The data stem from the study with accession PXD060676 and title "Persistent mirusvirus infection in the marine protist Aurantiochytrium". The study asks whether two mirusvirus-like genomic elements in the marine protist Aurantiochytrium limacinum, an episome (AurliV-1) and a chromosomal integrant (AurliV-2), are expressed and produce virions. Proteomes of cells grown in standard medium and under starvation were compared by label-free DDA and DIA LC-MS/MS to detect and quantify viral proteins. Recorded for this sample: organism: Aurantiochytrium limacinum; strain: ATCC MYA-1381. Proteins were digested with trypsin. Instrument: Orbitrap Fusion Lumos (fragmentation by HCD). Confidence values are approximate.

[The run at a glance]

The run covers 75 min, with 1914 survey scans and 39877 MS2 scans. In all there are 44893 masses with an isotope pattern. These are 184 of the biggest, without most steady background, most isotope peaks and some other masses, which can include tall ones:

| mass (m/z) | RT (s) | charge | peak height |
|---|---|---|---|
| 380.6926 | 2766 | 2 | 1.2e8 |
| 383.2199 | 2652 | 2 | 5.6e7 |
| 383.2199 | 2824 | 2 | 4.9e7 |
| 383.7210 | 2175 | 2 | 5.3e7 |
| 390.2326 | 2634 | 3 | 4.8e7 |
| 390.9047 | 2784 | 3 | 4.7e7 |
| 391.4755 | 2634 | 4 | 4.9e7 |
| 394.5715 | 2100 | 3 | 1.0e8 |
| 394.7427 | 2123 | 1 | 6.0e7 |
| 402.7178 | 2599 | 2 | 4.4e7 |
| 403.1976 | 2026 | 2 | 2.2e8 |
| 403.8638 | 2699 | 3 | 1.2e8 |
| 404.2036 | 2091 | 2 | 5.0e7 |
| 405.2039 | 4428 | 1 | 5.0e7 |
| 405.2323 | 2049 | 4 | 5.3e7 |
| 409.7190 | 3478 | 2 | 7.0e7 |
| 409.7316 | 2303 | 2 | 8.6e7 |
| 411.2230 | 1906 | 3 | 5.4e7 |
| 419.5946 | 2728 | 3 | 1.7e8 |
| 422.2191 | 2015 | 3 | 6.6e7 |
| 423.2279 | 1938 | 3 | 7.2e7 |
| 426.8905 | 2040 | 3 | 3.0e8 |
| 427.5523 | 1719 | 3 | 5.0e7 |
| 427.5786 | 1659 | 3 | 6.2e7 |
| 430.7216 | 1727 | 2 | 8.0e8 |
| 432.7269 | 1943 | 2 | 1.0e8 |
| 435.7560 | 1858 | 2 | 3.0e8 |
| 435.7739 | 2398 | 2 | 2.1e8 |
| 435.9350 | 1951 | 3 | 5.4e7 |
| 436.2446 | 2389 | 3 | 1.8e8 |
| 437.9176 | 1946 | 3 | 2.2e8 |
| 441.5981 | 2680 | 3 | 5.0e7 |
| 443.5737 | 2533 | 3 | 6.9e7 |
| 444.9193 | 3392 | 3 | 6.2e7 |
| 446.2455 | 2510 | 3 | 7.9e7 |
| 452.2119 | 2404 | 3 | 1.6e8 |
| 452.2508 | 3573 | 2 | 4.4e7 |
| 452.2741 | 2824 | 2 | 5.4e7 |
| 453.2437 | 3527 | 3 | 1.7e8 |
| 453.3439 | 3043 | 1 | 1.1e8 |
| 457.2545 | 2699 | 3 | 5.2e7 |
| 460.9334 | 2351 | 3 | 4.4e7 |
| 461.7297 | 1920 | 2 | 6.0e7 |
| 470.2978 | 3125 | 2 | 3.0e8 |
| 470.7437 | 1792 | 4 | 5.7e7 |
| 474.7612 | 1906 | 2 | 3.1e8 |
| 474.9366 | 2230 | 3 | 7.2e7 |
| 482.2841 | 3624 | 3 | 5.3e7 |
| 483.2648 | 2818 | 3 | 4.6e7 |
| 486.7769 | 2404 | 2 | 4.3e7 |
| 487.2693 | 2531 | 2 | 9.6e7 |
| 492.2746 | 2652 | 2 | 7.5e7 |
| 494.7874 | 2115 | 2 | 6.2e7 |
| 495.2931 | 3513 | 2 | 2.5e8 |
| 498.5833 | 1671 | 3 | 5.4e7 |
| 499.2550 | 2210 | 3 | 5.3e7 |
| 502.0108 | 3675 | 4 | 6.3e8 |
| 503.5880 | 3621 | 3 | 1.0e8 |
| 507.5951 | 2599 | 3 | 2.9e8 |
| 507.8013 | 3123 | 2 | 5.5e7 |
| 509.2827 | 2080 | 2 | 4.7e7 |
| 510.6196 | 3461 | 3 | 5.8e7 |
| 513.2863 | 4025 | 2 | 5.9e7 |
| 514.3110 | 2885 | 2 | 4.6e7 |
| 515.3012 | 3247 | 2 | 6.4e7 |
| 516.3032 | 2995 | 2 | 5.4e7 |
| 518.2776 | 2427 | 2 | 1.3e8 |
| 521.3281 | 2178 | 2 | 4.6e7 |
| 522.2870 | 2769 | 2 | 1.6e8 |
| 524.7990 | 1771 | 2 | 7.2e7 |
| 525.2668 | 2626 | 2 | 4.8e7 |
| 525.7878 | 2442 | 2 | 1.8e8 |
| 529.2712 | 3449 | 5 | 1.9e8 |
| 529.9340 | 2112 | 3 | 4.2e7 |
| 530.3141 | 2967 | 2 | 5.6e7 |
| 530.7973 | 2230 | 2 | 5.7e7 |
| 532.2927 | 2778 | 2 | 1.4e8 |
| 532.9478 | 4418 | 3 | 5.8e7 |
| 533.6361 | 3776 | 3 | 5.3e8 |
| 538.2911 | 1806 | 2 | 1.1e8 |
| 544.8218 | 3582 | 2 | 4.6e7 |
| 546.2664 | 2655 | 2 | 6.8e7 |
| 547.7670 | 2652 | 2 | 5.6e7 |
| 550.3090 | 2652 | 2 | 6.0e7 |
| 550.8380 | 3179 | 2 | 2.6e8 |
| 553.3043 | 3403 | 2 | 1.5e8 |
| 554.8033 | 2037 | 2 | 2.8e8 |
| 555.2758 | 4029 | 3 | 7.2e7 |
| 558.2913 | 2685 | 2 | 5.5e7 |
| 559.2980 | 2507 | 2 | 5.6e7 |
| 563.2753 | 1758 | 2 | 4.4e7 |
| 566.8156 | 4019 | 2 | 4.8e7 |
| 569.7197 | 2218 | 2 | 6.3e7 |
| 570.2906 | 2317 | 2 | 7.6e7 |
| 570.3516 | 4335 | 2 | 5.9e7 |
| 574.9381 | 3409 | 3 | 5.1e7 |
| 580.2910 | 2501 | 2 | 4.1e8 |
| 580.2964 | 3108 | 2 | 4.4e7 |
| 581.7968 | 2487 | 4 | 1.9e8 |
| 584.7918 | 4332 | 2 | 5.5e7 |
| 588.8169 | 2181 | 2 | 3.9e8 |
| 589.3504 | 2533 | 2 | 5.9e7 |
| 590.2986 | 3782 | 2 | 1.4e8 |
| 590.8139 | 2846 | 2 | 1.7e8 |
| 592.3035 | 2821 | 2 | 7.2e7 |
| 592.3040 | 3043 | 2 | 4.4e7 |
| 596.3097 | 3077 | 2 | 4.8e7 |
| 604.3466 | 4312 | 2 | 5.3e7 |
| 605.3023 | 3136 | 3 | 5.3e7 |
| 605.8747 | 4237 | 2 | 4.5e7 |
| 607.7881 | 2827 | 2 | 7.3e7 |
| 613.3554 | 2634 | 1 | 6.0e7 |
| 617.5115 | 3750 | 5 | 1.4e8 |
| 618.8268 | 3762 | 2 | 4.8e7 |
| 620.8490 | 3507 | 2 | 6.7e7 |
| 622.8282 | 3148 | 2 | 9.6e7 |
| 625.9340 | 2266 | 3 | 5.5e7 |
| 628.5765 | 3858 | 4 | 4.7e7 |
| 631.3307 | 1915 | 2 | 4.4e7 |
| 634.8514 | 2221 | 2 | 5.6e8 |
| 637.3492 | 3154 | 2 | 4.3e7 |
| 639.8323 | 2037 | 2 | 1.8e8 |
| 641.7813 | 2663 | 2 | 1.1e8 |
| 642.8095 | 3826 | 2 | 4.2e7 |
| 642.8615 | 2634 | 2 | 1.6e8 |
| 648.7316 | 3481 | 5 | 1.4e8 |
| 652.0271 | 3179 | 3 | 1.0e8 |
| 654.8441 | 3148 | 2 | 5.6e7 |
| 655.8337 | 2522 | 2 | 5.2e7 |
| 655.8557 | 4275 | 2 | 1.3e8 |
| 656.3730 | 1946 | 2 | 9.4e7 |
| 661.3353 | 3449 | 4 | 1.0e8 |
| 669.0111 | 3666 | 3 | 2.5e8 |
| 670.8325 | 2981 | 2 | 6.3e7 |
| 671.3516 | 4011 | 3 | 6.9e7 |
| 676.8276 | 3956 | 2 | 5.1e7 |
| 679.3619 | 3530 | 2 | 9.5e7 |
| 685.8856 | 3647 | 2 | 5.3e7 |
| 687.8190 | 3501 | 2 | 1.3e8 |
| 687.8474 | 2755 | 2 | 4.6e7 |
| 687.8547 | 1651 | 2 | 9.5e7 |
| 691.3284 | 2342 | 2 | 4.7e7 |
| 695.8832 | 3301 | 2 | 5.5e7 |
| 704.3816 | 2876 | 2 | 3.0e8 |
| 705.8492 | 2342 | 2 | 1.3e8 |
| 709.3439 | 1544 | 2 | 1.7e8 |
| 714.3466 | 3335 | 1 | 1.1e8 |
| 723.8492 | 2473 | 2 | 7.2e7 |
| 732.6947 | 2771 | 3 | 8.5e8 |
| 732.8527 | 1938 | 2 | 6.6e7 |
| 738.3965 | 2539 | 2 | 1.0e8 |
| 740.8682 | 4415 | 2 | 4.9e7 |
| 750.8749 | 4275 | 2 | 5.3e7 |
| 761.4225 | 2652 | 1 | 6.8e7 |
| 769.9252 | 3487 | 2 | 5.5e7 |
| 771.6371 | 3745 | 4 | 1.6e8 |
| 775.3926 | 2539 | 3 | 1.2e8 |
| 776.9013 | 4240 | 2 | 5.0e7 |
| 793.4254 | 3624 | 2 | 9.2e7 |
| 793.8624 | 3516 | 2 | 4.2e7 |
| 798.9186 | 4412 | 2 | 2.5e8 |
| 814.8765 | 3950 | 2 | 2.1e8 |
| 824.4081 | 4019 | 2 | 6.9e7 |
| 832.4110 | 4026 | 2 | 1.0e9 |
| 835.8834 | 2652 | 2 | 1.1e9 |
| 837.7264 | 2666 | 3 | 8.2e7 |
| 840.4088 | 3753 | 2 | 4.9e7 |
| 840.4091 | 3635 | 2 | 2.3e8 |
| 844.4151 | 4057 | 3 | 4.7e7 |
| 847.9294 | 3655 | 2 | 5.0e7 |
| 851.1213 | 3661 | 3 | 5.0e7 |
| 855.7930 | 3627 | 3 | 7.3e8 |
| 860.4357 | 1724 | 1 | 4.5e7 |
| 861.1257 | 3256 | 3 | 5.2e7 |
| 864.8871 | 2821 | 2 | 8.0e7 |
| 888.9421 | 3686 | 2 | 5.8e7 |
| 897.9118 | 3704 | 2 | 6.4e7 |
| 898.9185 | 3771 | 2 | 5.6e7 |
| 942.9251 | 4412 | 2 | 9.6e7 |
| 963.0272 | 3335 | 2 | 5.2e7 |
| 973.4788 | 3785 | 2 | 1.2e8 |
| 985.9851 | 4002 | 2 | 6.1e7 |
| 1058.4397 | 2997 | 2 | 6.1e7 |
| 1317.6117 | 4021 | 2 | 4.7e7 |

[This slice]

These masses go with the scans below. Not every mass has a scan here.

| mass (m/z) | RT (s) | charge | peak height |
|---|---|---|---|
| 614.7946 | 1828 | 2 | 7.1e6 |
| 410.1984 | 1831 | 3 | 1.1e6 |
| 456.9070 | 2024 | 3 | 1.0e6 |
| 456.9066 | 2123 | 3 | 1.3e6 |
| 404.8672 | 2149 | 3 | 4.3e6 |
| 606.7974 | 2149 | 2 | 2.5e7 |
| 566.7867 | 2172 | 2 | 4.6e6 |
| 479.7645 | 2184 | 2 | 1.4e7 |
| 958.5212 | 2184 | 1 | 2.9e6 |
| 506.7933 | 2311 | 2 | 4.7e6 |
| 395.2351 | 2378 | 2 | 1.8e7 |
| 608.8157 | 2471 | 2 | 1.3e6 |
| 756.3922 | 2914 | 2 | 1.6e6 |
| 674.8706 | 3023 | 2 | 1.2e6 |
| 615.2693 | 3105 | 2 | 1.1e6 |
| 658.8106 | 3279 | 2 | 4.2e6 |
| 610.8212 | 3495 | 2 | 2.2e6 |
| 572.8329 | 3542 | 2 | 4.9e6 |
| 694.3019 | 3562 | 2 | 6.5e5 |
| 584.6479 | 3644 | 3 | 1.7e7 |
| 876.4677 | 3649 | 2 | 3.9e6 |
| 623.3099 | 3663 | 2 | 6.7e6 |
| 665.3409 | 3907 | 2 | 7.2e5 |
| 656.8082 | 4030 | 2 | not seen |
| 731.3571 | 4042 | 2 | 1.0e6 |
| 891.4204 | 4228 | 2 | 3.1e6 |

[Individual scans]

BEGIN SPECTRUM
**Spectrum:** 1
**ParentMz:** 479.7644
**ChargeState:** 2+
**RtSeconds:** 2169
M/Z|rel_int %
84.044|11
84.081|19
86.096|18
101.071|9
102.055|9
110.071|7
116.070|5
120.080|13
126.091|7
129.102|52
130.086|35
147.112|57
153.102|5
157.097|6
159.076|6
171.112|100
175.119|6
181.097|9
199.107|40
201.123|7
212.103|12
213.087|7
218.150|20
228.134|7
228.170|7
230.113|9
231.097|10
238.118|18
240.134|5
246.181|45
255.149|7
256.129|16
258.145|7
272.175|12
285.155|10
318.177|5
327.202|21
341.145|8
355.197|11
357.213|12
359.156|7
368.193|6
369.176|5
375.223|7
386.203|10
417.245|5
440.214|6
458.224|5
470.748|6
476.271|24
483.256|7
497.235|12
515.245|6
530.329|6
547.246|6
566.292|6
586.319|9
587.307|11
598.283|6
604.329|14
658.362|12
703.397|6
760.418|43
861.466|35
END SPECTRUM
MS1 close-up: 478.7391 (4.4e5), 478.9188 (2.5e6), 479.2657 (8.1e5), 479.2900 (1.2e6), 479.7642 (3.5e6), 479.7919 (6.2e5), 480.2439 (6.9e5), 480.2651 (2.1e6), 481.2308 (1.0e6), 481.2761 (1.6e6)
Best candidate: PTGVQTEVK [99%]
Peaks accounted for:
171.112 a2
147.112 y1
129.102 y1-H2O
246.181 y2
760.418 y7
199.107 b2
130.086 y1-NH3
861.466 y8
476.271 y4
327.202 a4
84.081 imm K-NH3
238.118 b3-H2O
256.129 b3
604.329 y5
212.103 internal-QT-H2O
357.213 y3-H2O
84.044 imm E-H2O
355.197 b4
587.307 y5-NH3
285.155 internal-GVQ
231.097 internal-TE
386.203 internal-TGVQ
102.055 imm E
586.319 y5-H2O
181.097 b2-H2O
230.113 internal-QT
101.071 imm Q
341.145 internal-QTE-H2O
375.223 y3
359.156 internal-QTE
228.134 a3
483.256 b5
228.170 y2-H2O
258.145 internal-TGV
213.087 internal-TE-H2O
703.397 y6
566.292 b6-H2O
159.076 internal-TG
157.097 internal-GV
240.134 internal-TGV-H2O
458.224 internal-VQTE

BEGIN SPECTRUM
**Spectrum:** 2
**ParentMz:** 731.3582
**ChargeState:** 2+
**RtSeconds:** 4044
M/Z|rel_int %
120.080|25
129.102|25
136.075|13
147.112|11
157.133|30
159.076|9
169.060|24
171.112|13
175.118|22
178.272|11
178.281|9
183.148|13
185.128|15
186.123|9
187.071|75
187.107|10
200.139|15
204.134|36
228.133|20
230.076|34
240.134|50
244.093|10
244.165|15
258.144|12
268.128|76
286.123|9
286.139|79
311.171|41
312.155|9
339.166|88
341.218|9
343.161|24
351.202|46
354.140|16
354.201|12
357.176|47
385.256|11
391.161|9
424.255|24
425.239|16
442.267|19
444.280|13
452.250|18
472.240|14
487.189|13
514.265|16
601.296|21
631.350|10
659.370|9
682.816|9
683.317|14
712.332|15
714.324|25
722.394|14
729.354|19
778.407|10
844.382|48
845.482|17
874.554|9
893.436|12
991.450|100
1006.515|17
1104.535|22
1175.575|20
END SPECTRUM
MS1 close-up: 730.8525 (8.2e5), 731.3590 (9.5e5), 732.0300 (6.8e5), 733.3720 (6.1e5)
Best candidate: EGVAIFDQSYFGK isolated at M+1 [99%]
Peaks accounted for:
991.450 y8
339.166 b4-H2O
286.139 b3
268.128 b3-H2O
187.071 b2
844.382 y7
357.176 b4
351.202 y3
204.134 y2
157.133 internal-AI-CO
120.080 imm F
129.102 y1-H2O
169.060 b2-H2O
1104.535 y9
601.296 y5
228.133 internal-GVA
1175.575 y10
729.354 y6
452.250 b5-H2O
514.265 y4
712.332 y6-NH3
185.128 internal-AI
171.112 internal-VA
136.075 imm Y
258.144 a3
147.112 y1
244.093 internal-DQ
187.107 y2-NH3
159.076 a2
186.123 y2-H2O
341.218 internal-GVAI
391.161 internal-FDQ

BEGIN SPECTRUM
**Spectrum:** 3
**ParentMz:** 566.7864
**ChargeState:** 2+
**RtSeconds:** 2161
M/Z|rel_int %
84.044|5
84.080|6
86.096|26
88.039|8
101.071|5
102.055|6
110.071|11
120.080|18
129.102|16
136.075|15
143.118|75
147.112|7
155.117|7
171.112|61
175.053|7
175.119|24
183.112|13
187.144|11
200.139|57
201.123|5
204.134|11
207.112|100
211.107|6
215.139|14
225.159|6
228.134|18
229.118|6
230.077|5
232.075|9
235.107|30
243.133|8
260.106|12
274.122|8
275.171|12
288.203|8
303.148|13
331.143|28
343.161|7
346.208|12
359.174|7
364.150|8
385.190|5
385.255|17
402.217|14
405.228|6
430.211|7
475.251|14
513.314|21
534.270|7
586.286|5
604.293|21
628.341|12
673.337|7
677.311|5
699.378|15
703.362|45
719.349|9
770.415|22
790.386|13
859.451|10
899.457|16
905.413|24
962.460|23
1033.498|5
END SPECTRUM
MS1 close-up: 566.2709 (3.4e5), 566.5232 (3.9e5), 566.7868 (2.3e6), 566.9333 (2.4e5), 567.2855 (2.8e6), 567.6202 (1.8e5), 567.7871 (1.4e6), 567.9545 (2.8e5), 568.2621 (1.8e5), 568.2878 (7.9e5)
Best candidate: none found

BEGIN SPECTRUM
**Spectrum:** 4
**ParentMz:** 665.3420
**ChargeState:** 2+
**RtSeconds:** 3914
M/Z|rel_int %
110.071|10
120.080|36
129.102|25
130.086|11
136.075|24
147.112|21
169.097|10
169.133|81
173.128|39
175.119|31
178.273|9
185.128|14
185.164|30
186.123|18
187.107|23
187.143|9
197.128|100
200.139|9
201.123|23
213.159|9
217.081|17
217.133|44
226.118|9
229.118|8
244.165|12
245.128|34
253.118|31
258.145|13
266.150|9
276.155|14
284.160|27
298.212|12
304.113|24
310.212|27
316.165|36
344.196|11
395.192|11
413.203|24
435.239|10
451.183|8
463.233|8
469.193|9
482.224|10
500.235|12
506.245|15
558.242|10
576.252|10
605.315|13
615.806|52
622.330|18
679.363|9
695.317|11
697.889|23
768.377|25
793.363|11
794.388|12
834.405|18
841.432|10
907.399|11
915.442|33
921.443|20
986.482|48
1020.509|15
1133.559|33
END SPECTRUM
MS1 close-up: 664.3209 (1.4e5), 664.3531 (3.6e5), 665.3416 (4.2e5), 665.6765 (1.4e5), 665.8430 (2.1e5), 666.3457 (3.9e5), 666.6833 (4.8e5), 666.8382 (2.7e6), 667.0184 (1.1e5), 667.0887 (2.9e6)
Best candidate: VPFAFYVTEEK [99%]
Peaks accounted for:
197.128 b2
169.133 a2
615.806 y10²⁺
986.482 y8
316.165 internal-PFA
120.080 imm F
915.442 y7
1133.559 y9
768.377 y6
129.102 y1-H2O
136.075 imm Y
147.112 y1
506.245 y4
276.155 y2
605.315 y5
258.145 y2-H2O
130.086 y1-NH3
344.196 b3
463.233 internal-PFAF

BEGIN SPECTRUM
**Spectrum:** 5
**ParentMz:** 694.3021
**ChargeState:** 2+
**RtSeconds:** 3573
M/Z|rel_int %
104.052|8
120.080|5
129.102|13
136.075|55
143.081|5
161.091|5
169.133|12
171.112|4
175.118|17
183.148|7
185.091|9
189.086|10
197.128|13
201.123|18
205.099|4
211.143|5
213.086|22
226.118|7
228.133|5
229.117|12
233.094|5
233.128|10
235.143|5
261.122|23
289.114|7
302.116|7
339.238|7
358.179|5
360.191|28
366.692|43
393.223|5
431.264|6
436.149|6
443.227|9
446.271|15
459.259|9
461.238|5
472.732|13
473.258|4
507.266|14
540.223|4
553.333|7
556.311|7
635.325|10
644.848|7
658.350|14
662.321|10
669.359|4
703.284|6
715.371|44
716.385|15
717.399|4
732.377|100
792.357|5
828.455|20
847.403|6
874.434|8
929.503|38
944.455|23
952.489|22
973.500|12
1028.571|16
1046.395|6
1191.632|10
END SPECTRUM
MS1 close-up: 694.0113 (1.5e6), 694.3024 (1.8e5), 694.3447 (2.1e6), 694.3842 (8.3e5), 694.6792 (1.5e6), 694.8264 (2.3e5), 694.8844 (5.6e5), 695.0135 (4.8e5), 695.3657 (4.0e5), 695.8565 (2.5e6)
Best candidate: DLINNDYCFDR [75%]
Peaks accounted for:
136.075 imm Y
201.123 a2
175.118 y1
229.117 b2
703.284 y5
1046.395 y8
120.080 imm F
540.223 y4

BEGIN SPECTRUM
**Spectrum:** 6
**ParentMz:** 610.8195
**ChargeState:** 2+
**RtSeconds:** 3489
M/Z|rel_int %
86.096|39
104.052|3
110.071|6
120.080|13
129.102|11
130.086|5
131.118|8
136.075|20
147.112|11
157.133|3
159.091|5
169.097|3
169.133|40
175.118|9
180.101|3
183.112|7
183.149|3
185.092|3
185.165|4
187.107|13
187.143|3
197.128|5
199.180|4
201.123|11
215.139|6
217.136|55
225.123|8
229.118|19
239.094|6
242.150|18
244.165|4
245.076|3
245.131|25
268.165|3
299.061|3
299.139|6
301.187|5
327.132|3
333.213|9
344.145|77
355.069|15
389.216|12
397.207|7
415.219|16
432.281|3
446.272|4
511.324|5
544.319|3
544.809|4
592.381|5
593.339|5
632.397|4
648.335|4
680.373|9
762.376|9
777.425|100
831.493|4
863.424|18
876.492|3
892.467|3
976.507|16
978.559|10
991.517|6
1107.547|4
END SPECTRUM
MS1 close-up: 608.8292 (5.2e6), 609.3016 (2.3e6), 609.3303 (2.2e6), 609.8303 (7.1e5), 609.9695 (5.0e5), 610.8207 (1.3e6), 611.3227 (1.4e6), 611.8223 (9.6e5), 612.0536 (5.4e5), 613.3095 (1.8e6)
Best candidate: LDDVPSFALSR isolated at M+1 [99%]
Peaks accounted for:
777.425 y7
344.145 b3
169.133 internal-VP-CO
86.096 imm L/I
229.118 b2
120.080 imm F
389.216 y7²⁺
201.123 a2
175.118 y1
680.373 y6
991.517 y9
593.339 y5
197.128 internal-VP
446.272 y4
185.092 internal-PS
876.492 y8

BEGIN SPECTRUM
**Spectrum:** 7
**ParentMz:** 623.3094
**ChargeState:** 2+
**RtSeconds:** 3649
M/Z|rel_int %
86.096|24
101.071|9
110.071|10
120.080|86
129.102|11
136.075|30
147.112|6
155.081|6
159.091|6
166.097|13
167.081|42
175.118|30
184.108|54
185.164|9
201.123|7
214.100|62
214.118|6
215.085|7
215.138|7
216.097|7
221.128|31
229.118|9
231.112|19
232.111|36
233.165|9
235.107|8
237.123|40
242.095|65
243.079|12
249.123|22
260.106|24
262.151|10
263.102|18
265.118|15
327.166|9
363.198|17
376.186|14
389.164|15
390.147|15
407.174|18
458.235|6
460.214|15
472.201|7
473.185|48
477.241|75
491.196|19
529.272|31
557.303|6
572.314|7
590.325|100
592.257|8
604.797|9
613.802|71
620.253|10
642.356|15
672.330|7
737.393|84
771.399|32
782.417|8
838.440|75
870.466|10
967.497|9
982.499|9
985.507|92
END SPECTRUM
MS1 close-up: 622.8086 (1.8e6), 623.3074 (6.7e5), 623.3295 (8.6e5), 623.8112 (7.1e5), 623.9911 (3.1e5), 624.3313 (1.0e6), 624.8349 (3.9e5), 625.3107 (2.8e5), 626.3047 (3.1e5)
Best candidate: QMFTFINTSR isolated at M+1 [99%]
Peaks accounted for:
590.325 y5
985.507 y8
120.080 imm F
737.393 y6
477.241 y4
838.440 y7
613.802 parent-H2O²⁺
242.095 b2-H2O
232.111 a2
221.128 internal-FT-CO
175.118 y1
86.096 imm L/I
260.106 b2
249.123 internal-FT
491.196 b4-NH3
231.112 internal-FT-H2O
407.174 b3
363.198 y3
390.147 b3-NH3
389.164 b3-H2O
460.214 y4-NH3
243.079 b2-NH3
262.151 y2
101.071 a1
967.497 y8-H2O
572.314 y5-H2O
216.097 internal-NT

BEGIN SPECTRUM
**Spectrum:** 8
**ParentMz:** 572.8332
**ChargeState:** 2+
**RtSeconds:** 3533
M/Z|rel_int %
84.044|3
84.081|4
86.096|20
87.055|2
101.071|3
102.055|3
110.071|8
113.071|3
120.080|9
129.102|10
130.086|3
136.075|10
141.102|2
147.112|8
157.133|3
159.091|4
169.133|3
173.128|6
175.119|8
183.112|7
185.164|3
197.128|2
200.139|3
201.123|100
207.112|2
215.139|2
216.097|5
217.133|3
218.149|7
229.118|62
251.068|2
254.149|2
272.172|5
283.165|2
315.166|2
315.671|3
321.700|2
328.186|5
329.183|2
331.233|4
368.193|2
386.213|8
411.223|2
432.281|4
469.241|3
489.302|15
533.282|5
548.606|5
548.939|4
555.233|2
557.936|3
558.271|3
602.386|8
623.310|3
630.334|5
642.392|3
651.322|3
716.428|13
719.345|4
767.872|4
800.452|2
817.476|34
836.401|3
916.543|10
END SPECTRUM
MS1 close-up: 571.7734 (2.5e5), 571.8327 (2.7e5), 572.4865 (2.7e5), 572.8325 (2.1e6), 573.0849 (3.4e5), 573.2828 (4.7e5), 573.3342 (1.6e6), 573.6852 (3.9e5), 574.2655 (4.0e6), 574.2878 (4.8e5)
Best candidate: DLVTNLGTIAK [99%]
Peaks accounted for:
201.123 a2
229.118 b2
817.476 y8
86.096 imm L/I
489.302 y5
716.428 y7
916.543 y9
129.102 y1-H2O
602.386 y6
147.112 y1
218.149 y2
328.186 b3
216.097 internal-TN
84.081 imm K-NH3
331.233 y3
432.281 y4
200.139 y2-H2O
130.086 y1-NH3
87.055 imm N
215.139 internal-TI
315.166 internal-VTN
197.128 internal-TI-H2O
329.183 internal-TNL
411.223 b4-H2O
800.452 y8-NH3

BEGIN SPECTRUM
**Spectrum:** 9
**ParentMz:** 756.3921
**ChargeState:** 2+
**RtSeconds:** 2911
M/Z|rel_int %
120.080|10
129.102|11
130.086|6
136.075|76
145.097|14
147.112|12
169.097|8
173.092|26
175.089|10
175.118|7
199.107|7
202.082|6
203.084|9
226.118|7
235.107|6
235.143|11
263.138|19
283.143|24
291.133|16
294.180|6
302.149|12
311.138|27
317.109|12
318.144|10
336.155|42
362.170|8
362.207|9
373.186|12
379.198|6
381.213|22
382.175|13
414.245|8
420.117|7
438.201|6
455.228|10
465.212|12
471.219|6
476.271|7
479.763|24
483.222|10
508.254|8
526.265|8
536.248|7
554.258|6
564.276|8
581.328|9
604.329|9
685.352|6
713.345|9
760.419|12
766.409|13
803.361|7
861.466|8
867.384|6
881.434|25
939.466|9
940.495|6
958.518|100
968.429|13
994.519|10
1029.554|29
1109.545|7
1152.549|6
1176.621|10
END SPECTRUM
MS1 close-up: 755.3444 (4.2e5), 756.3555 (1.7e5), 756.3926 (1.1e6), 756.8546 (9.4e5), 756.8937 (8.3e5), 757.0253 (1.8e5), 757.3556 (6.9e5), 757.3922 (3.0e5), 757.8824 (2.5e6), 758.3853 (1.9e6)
Against scan 1, this peptide measures about 553.26 Da heavier. Shared peaks include scan 1's y1, y4, y5, y7 and y8.
Best candidate: TAYFAPTGVQTEVK [99%]
Peaks accounted for:
958.518 y9
136.075 imm Y
336.155 b3
1029.554 y10
311.138 internal-YF
173.092 b2
479.763 y9²⁺
283.143 internal-YF-CO
145.097 a2
382.175 internal-AYF
465.212 b4-H2O
147.112 y1
760.419 y7
129.102 y1-H2O
1176.621 y11
455.228 a4
483.222 b4
120.080 imm F
318.144 b3-H2O
604.329 y5
526.265 a5
169.097 internal-AP
861.466 y8
536.248 b5-H2O
199.107 internal-PT
476.271 y4
235.107 internal-AY
554.258 b5
130.086 y1-NH3

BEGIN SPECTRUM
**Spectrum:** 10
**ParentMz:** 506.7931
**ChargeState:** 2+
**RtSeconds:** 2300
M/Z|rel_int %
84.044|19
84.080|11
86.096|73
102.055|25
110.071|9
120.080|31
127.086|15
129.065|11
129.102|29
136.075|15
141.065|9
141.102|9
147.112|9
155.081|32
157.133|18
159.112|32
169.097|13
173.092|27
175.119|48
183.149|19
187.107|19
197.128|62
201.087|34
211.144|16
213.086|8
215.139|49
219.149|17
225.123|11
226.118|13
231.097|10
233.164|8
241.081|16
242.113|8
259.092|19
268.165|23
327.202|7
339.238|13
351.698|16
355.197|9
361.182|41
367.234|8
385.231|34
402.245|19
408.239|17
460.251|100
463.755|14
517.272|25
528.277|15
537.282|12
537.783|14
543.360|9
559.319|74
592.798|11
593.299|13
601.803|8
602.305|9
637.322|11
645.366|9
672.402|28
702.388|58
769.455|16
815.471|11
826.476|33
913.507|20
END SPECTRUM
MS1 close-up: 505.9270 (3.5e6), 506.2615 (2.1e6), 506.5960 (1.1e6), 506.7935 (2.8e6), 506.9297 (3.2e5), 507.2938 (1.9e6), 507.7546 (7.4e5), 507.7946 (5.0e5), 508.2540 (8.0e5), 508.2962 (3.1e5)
Best candidate: VSGPLVVGER [99%]
Peaks accounted for:
460.251 y4
559.319 y5
86.096 imm L/I
175.119 y1
361.182 y3
385.231 y7²⁺
826.476 y8
159.112 a2
672.402 y6
102.055 imm E
268.165 internal-GPL
913.507 y9
187.107 b2
84.044 imm E-H2O
769.455 y7
226.118 b3-H2O
169.097 b2-H2O
355.197 internal-SGPL
367.234 internal-GPLV
242.113 internal-SGP

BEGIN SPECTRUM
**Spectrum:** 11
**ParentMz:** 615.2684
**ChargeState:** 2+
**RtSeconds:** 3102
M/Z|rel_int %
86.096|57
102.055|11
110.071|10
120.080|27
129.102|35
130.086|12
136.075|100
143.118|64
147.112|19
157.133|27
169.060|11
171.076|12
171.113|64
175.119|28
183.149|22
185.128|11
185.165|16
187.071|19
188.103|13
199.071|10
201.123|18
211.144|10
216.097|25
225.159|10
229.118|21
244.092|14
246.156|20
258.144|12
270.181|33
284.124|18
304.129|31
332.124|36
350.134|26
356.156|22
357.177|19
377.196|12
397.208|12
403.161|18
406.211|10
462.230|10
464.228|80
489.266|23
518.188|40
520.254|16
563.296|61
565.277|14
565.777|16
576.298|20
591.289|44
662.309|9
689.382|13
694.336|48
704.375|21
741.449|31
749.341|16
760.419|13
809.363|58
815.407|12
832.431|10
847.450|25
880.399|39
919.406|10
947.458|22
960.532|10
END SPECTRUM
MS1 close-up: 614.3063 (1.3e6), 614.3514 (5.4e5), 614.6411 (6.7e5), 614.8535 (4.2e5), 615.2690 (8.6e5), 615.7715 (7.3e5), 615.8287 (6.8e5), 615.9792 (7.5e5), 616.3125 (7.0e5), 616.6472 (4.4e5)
Best candidate: EGYADMVSMAR [99%]
Peaks accounted for:
136.075 imm Y
464.228 y4
563.296 y5
809.363 y7
694.336 y6
518.188 b5-H2O
880.399 y8
332.124 b3-H2O
175.119 y1
350.134 b3
246.156 y2
187.071 b2
403.161 b4-H2O
377.196 y3
102.055 a1
169.060 b2-H2O

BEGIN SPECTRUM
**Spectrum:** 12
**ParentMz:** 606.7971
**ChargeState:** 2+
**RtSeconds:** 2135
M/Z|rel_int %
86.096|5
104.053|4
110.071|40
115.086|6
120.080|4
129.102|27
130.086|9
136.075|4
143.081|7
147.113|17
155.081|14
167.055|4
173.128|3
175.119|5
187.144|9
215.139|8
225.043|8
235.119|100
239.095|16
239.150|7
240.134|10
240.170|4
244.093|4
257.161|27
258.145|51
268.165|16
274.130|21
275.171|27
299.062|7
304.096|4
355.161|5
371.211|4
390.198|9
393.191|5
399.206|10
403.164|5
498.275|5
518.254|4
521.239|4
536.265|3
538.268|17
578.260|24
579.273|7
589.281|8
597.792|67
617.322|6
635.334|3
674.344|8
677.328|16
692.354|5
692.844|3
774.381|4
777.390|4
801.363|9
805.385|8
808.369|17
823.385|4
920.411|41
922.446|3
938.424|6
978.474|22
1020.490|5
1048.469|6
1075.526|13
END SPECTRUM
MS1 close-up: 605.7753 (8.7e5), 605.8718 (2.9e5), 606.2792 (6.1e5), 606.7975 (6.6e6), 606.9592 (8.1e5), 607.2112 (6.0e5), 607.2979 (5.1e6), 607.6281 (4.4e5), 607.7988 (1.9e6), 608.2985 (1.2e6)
Best candidate: HPGIMVGMDQK [99%]
Peaks accounted for:
235.119 b2
597.792 parent-H2O²⁺
258.145 y2-NH3
920.411 b9-H2O
110.071 imm H
275.171 y2
129.102 y1-H2O
257.161 y2-H2O
578.260 y5
978.474 y9
274.130 b3-H2O
538.268 y10²⁺
147.113 y1
808.369 y7
268.165 internal-PGI
677.328 y6
155.081 internal-PG
1075.526 y10
399.206 internal-PGIM
130.086 y1-NH3
390.198 y3
674.344 b7-H2O
805.385 b8-H2O
938.424 b9
1048.469 b10-H2O
617.322 b6-H2O
86.096 imm L/I
498.275 internal-PGIMV
692.354 b7
403.164 internal-VGMD
518.254 b5-H2O
244.093 internal-DQ
304.096 internal-GMD
104.053 imm M
521.239 y4
635.334 b6
536.265 b5

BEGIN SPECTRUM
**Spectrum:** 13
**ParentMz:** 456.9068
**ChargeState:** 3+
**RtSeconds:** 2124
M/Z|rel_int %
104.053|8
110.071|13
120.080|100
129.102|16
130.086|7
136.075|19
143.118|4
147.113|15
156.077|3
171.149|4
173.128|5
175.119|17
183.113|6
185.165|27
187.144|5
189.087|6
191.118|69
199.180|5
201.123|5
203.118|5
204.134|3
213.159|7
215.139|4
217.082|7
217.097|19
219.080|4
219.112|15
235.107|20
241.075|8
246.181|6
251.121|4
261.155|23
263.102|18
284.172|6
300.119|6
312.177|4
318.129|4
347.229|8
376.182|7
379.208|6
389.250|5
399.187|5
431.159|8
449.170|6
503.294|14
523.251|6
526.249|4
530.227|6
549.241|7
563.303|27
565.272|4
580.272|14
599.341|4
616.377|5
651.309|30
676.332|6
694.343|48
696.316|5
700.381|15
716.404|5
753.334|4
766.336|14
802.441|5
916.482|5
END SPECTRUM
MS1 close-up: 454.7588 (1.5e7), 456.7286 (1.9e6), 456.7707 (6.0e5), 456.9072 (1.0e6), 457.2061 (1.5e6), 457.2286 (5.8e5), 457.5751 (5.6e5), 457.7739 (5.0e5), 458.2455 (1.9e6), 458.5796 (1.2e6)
Best candidate: VICHNGEINTLR [90%]
Peaks accounted for:
185.165 a2
175.119 y1
503.294 y4
110.071 imm H
213.159 b2
916.482 y8
802.441 y7
389.250 y3
616.377 y5
753.334 b7

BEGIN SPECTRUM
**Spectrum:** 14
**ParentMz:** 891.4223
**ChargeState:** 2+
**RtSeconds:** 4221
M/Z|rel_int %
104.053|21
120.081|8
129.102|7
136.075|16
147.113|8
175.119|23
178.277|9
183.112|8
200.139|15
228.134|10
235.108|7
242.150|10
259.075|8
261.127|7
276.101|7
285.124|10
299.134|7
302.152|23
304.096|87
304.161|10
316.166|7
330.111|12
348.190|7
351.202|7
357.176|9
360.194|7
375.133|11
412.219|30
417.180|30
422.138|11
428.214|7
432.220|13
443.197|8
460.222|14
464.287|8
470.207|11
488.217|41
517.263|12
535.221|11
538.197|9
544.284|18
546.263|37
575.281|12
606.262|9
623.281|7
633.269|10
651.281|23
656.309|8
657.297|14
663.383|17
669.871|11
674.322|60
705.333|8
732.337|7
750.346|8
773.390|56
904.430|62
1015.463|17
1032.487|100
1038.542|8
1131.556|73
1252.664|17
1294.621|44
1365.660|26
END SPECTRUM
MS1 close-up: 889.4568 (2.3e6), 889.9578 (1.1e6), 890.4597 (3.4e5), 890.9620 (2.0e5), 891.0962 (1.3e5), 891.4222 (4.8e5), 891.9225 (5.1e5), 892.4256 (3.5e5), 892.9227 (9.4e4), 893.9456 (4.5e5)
Best candidate: DGMLAYVQMVQNQER [99%]
Peaks accounted for:
1032.487 y8
304.096 b3
1131.556 y9
904.430 y7
674.322 y5
773.390 y6
1294.621 y10
488.217 b5
546.263 y4
417.180 b4
1365.660 y11
302.152 internal-GML
175.119 y1
651.281 b6
104.053 imm M
1015.463 y8-NH3
136.075 imm Y
200.139 internal-VQ-CO
460.222 a5
657.297 y5-NH3
432.220 y3
470.207 b5-H2O
633.269 b6-H2O
304.161 y2
228.134 internal-VQ
656.309 y5-H2O
750.346 b7
235.108 internal-AY
623.281 a6
276.101 a3
732.337 b7-H2O
348.190 internal-LAY
316.166 internal-MLA

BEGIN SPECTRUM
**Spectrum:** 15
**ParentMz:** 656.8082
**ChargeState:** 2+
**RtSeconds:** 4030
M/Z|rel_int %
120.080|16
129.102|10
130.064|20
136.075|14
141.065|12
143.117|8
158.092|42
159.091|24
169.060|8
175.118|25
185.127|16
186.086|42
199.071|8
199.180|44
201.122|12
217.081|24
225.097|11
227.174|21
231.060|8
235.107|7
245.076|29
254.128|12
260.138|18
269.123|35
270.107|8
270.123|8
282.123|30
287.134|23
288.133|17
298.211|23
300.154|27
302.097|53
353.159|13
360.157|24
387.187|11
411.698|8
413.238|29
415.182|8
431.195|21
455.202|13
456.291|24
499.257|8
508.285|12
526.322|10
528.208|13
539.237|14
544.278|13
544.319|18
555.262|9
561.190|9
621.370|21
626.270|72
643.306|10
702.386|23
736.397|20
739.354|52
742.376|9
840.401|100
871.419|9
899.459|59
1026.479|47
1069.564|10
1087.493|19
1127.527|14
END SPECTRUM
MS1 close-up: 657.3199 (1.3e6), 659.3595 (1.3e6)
Best candidate: NATWTLSNFCR [99%]
Peaks accounted for:
840.401 y7
626.270 y5
739.354 y6
1026.479 y8
186.086 b2
158.092 a2
269.123 b3-H2O
175.118 y1
159.091 imm W
287.134 b3
120.080 imm F
1127.527 y9
539.237 y4
455.202 b4-H2O
555.262 y9-H2O²⁺
169.060 b2-NH3
270.107 b3-NH3
411.698 y7-H2O²⁺

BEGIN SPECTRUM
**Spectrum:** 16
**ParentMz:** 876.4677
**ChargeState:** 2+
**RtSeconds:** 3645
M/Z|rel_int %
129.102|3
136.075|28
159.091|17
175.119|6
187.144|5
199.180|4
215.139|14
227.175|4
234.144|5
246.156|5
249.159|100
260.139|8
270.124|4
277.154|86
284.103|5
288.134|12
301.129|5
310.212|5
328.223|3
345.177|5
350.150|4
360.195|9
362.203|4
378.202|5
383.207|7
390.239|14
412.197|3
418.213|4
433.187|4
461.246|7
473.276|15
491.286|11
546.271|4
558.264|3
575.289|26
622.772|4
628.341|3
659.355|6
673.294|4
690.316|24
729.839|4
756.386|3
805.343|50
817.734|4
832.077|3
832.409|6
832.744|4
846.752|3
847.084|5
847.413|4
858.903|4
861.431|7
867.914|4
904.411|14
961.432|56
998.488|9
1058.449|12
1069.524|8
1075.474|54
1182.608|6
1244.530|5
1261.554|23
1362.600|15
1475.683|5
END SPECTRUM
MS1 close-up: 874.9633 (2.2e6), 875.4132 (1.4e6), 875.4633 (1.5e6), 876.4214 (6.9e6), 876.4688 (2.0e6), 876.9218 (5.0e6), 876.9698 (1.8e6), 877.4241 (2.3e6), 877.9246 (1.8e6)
Best candidate: GAINTLIAHGDDLVQSK [90%]
Peaks accounted for:
998.488 y9
1069.524 y10
861.431 y8
1182.608 y11
234.144 y2
345.177 y3-NH3
362.203 y3
129.102 y1-H2O

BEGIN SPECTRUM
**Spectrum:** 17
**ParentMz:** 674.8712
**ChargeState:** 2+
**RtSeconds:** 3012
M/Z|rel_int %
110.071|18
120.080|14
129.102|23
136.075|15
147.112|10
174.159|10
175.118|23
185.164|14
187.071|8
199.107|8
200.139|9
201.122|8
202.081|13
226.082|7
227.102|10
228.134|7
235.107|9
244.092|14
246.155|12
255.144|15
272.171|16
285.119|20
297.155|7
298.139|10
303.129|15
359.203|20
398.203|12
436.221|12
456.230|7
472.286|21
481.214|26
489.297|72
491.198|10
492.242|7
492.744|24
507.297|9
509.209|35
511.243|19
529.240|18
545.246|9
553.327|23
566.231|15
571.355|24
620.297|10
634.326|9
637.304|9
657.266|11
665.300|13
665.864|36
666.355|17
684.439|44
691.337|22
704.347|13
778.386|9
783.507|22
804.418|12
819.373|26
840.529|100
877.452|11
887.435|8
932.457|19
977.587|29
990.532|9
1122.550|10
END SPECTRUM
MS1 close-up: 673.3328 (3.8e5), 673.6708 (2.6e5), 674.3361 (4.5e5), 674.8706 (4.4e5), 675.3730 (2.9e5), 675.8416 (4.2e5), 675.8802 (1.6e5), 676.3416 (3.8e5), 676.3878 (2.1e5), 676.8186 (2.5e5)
Best candidate: GGEGAHGVLVLSPR [99%]
Peaks accounted for:
840.529 y8
489.297 y9²⁺
684.439 y6
665.864 parent-H2O²⁺
509.209 b6
977.587 y9
481.214 a6
571.355 y5
175.118 y1
553.327 y11²⁺
783.507 y7
472.286 y4
359.203 y3
110.071 imm H
666.355 parent-NH3²⁺
272.171 y2
255.144 y2-NH3
566.231 b7
244.092 b3
665.300 b8
877.452 b10
491.198 b6-H2O
637.304 a8
990.532 b11
778.386 b9
187.071 internal-GE
201.122 internal-LS
226.082 b3-H2O

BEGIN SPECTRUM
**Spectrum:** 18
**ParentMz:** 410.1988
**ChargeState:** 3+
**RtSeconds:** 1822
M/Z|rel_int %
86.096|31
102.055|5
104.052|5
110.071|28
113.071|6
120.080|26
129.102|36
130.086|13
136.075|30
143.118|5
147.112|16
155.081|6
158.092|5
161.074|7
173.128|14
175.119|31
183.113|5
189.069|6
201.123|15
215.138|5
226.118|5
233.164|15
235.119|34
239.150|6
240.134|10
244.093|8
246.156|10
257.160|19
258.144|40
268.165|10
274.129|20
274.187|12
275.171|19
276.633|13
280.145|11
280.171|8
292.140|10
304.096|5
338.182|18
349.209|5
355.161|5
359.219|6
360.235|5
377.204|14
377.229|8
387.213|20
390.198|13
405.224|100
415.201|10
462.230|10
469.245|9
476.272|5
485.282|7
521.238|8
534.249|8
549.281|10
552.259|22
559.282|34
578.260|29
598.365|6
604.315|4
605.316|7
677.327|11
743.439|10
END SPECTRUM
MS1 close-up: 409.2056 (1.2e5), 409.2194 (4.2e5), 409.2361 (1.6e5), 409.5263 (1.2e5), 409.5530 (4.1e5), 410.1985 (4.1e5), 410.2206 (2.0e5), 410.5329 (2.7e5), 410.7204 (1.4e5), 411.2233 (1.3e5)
Relative to scan 12, this peptide measures about 15.99 Da heavier. Recurring here: that scan's b2, y1, y2, y3, y4, y5 and y6. Moved by the same mass: scan 12's b5 to 552.259.
Best candidate: HPGIM(+15.99)VGMDQK [99%]
Peaks accounted for:
405.224 b4
258.144 y2-NH3
129.102 y1-H2O
235.119 b2
86.096 imm L/I
578.260 y5
110.071 imm H
552.259 b5
387.213 b4-H2O
274.129 b3-H2O
275.171 y2
257.160 y2-H2O
147.112 y1
276.633 b5²⁺
130.086 y1-NH3
390.198 y3
677.327 y6
268.165 internal-PGI
415.201 internal-PGIM(+15.99)
292.140 b3
521.238 y4
534.249 b5-H2O
244.093 internal-DQ
377.229 a4
161.074 internal-GM-CO
189.069 internal-GM
155.081 internal-PG
104.052 imm M
304.096 internal-GMD

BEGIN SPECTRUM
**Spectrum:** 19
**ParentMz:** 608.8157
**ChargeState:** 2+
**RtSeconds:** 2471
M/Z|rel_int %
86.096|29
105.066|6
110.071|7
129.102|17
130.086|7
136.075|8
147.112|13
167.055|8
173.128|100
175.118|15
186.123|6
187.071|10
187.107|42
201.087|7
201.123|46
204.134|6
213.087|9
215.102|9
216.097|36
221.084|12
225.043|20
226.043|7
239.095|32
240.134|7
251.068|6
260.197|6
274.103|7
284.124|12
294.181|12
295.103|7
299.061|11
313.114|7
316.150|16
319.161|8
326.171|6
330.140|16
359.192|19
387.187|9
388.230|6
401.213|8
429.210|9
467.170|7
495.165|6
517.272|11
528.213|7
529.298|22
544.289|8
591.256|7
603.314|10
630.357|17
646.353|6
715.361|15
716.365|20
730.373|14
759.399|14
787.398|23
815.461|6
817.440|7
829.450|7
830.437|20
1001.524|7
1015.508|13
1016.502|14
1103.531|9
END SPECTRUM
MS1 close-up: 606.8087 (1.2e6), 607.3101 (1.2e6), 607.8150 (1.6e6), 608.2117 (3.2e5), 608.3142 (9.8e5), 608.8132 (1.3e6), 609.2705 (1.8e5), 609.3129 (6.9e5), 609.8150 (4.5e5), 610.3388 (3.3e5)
Best candidate: TVDALGEPIDGK isolated at M+2 [90%]
Peaks accounted for:
173.128 a2
201.123 b2
187.107 y2-NH3
86.096 imm L/I
529.298 y5
716.365 y7 13C
359.192 a4
129.102 y1-H2O
316.150 b3
715.361 y7
147.112 y1
284.124 internal-GEP
387.187 b4
319.161 y3
130.086 y1-NH3
186.123 y2-H2O
326.171 internal-PID
204.134 y2

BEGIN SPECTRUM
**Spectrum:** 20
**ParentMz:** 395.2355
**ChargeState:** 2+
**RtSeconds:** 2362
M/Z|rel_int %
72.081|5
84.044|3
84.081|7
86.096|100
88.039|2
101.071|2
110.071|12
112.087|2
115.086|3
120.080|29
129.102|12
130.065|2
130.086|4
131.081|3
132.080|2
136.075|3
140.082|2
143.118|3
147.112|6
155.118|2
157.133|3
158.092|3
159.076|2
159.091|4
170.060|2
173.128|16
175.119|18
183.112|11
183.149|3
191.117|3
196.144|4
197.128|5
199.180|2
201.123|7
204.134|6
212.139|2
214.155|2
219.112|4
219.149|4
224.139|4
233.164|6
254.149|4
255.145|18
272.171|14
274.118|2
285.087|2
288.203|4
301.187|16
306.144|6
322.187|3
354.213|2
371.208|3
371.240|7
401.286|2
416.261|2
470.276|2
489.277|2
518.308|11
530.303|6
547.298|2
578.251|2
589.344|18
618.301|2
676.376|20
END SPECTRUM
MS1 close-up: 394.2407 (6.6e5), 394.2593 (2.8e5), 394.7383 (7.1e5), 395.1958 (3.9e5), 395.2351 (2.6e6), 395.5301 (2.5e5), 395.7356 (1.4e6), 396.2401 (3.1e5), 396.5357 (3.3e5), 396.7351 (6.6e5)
Best candidate: ISAFVPR [95%]
Peaks accounted for:
86.096 imm L/I
120.080 imm F
676.376 y6
255.145 y2-NH3
589.344 y5
175.119 y1
173.128 a2
272.171 y2
183.112 b2-H2O
201.123 b2
371.240 y3
306.144 internal-SAF
72.081 imm V
197.128 internal-VP
219.112 internal-AF
254.149 b3-H2O
131.081 internal-SA-CO
158.092 y1-NH3
191.117 internal-AF-CO
112.087 imm R-NH3
159.076 internal-SA
354.213 y3-NH3

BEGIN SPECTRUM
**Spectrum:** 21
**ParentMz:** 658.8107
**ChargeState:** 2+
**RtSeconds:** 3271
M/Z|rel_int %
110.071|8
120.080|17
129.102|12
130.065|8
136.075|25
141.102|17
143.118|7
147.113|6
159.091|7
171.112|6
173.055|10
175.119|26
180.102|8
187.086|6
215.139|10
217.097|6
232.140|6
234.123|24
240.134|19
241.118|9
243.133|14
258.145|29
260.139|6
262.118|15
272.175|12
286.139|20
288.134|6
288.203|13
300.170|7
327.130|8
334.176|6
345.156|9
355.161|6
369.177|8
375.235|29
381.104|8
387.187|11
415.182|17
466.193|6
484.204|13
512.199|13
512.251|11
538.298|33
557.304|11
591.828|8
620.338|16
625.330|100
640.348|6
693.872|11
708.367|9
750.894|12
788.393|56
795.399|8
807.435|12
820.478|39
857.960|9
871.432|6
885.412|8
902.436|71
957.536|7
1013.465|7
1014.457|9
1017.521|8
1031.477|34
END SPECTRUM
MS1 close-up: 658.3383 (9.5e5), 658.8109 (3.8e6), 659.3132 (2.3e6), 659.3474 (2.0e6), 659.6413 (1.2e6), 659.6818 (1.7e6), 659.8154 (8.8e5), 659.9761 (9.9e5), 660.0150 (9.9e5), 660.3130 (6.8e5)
Best candidate: N(+0.98)GLENYSYSLR [98%]
Peaks accounted for:
625.330 y5
902.436 y7
788.393 y6
1031.477 y8
538.298 y4
375.235 y3
258.145 a3
175.119 y1
136.075 imm Y
286.139 b3
415.182 b4
243.133 internal-LE
288.203 y2
512.199 b5-NH3
387.187 a4
215.139 internal-LE-CO
173.055 b2
1014.457 y8-NH3
885.412 y7-NH3
1013.465 y8-H2O
143.118 internal-GL-CO
171.112 internal-GL

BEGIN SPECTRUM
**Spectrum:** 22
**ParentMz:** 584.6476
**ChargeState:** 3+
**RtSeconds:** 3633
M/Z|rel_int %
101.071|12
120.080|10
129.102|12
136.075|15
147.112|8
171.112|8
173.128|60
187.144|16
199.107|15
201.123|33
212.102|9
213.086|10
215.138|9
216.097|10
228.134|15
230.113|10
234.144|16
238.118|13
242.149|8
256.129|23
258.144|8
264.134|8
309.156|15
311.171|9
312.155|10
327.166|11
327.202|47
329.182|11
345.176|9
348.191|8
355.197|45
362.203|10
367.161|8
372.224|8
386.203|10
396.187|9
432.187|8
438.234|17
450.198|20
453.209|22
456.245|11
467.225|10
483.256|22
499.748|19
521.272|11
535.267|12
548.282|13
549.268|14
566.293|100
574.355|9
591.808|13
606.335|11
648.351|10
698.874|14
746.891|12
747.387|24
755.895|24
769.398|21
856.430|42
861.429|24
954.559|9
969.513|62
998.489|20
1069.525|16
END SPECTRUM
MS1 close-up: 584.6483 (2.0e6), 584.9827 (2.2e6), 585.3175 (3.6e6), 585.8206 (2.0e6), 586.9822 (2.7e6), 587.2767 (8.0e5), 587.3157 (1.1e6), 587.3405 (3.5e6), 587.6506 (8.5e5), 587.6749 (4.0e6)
The same neutral mass as scan 16, at another charge and at about the same time. The peaks in common include scan 16's y2, y3, y8, y9 and y10.
Best candidate: GAINTLIAHGDDLVQSK [99%]
Peaks accounted for:
861.429 y8
755.895 y14²⁺
747.387 y14-NH3²⁺
998.489 y9
499.748 y9²⁺
234.144 y2
1069.525 y10
698.874 y13²⁺
591.808 y11²⁺
101.071 a2
129.102 y1-H2O
535.267 y10²⁺
746.891 y14-H2O²⁺
329.182 internal-INT
456.245 internal-DLVQ
648.351 y12²⁺
362.203 y3
311.171 internal-INT-H2O
345.176 y3-NH3
574.355 y5
147.112 y1
242.149 b3

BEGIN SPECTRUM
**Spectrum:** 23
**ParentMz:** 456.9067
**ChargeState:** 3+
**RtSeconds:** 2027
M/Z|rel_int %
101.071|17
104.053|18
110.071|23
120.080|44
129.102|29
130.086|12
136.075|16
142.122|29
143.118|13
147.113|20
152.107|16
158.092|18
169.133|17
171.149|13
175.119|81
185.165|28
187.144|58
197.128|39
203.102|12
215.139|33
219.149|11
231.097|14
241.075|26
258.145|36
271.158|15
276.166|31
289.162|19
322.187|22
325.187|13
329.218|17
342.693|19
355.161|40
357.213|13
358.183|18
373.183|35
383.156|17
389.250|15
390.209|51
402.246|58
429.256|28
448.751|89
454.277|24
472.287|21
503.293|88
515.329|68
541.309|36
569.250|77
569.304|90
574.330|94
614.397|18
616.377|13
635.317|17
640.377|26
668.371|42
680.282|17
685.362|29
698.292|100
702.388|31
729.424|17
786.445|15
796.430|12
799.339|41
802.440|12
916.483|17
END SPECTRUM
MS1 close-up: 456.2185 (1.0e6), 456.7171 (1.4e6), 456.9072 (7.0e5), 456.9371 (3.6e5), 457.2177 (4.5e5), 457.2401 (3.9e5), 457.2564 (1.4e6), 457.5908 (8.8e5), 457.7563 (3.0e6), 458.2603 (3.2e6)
The same precursor as scan 13, but 2 min earlier. The peaks in common include that scan's y1, y3, y4, y5, y7 and y8.
Best candidate: VICHNGEINTLR [99%]
Peaks accounted for:
503.293 y4
175.119 y1
185.165 a2
110.071 imm H
158.092 y1-NH3
635.317 y11²⁺
916.483 y8
389.250 y3
616.377 y5
802.440 y7

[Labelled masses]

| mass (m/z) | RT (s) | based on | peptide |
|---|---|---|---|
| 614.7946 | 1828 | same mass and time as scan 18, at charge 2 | HPGIM(+15.99)VGMDQK |
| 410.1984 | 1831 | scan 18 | HPGIM(+15.99)VGMDQK |
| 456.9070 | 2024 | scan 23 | VICHNGEINTLR |
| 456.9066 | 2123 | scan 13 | VICHNGEINTLR |
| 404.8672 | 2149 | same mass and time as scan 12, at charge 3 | HPGIMVGMDQK |
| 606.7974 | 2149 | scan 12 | HPGIMVGMDQK |
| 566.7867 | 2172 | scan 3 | unknown |
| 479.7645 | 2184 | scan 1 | PTGVQTEVK |
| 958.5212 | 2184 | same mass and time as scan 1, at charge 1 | PTGVQTEVK |
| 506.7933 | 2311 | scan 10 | VSGPLVVGER |
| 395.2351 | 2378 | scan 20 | ISAFVPR |
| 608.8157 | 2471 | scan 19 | TVDALGEPIDGK isolated at M+2 |
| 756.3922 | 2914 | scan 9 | TAYFAPTGVQTEVK |
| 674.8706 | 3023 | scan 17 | GGEGAHGVLVLSPR |
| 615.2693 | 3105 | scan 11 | EGYADMVSMAR |
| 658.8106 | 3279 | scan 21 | N(+0.98)GLENYSYSLR |
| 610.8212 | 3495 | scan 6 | LDDVPSFALSR isolated at M+1 |
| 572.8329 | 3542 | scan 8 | DLVTNLGTIAK |
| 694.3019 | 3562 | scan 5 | DLINNDYCFDR (uncertain) |
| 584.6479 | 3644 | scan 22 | GAINTLIAHGDDLVQSK |
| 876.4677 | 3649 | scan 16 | GAINTLIAHGDDLVQSK |
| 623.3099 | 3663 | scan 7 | QMFTFINTSR isolated at M+1 |
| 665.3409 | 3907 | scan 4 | VPFAFYVTEEK |
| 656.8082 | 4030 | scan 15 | NATWTLSNFCR |
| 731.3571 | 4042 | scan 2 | EGVAIFDQSYFGK isolated at M+1 |
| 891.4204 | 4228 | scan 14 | DGMLAYVQMVQNQER |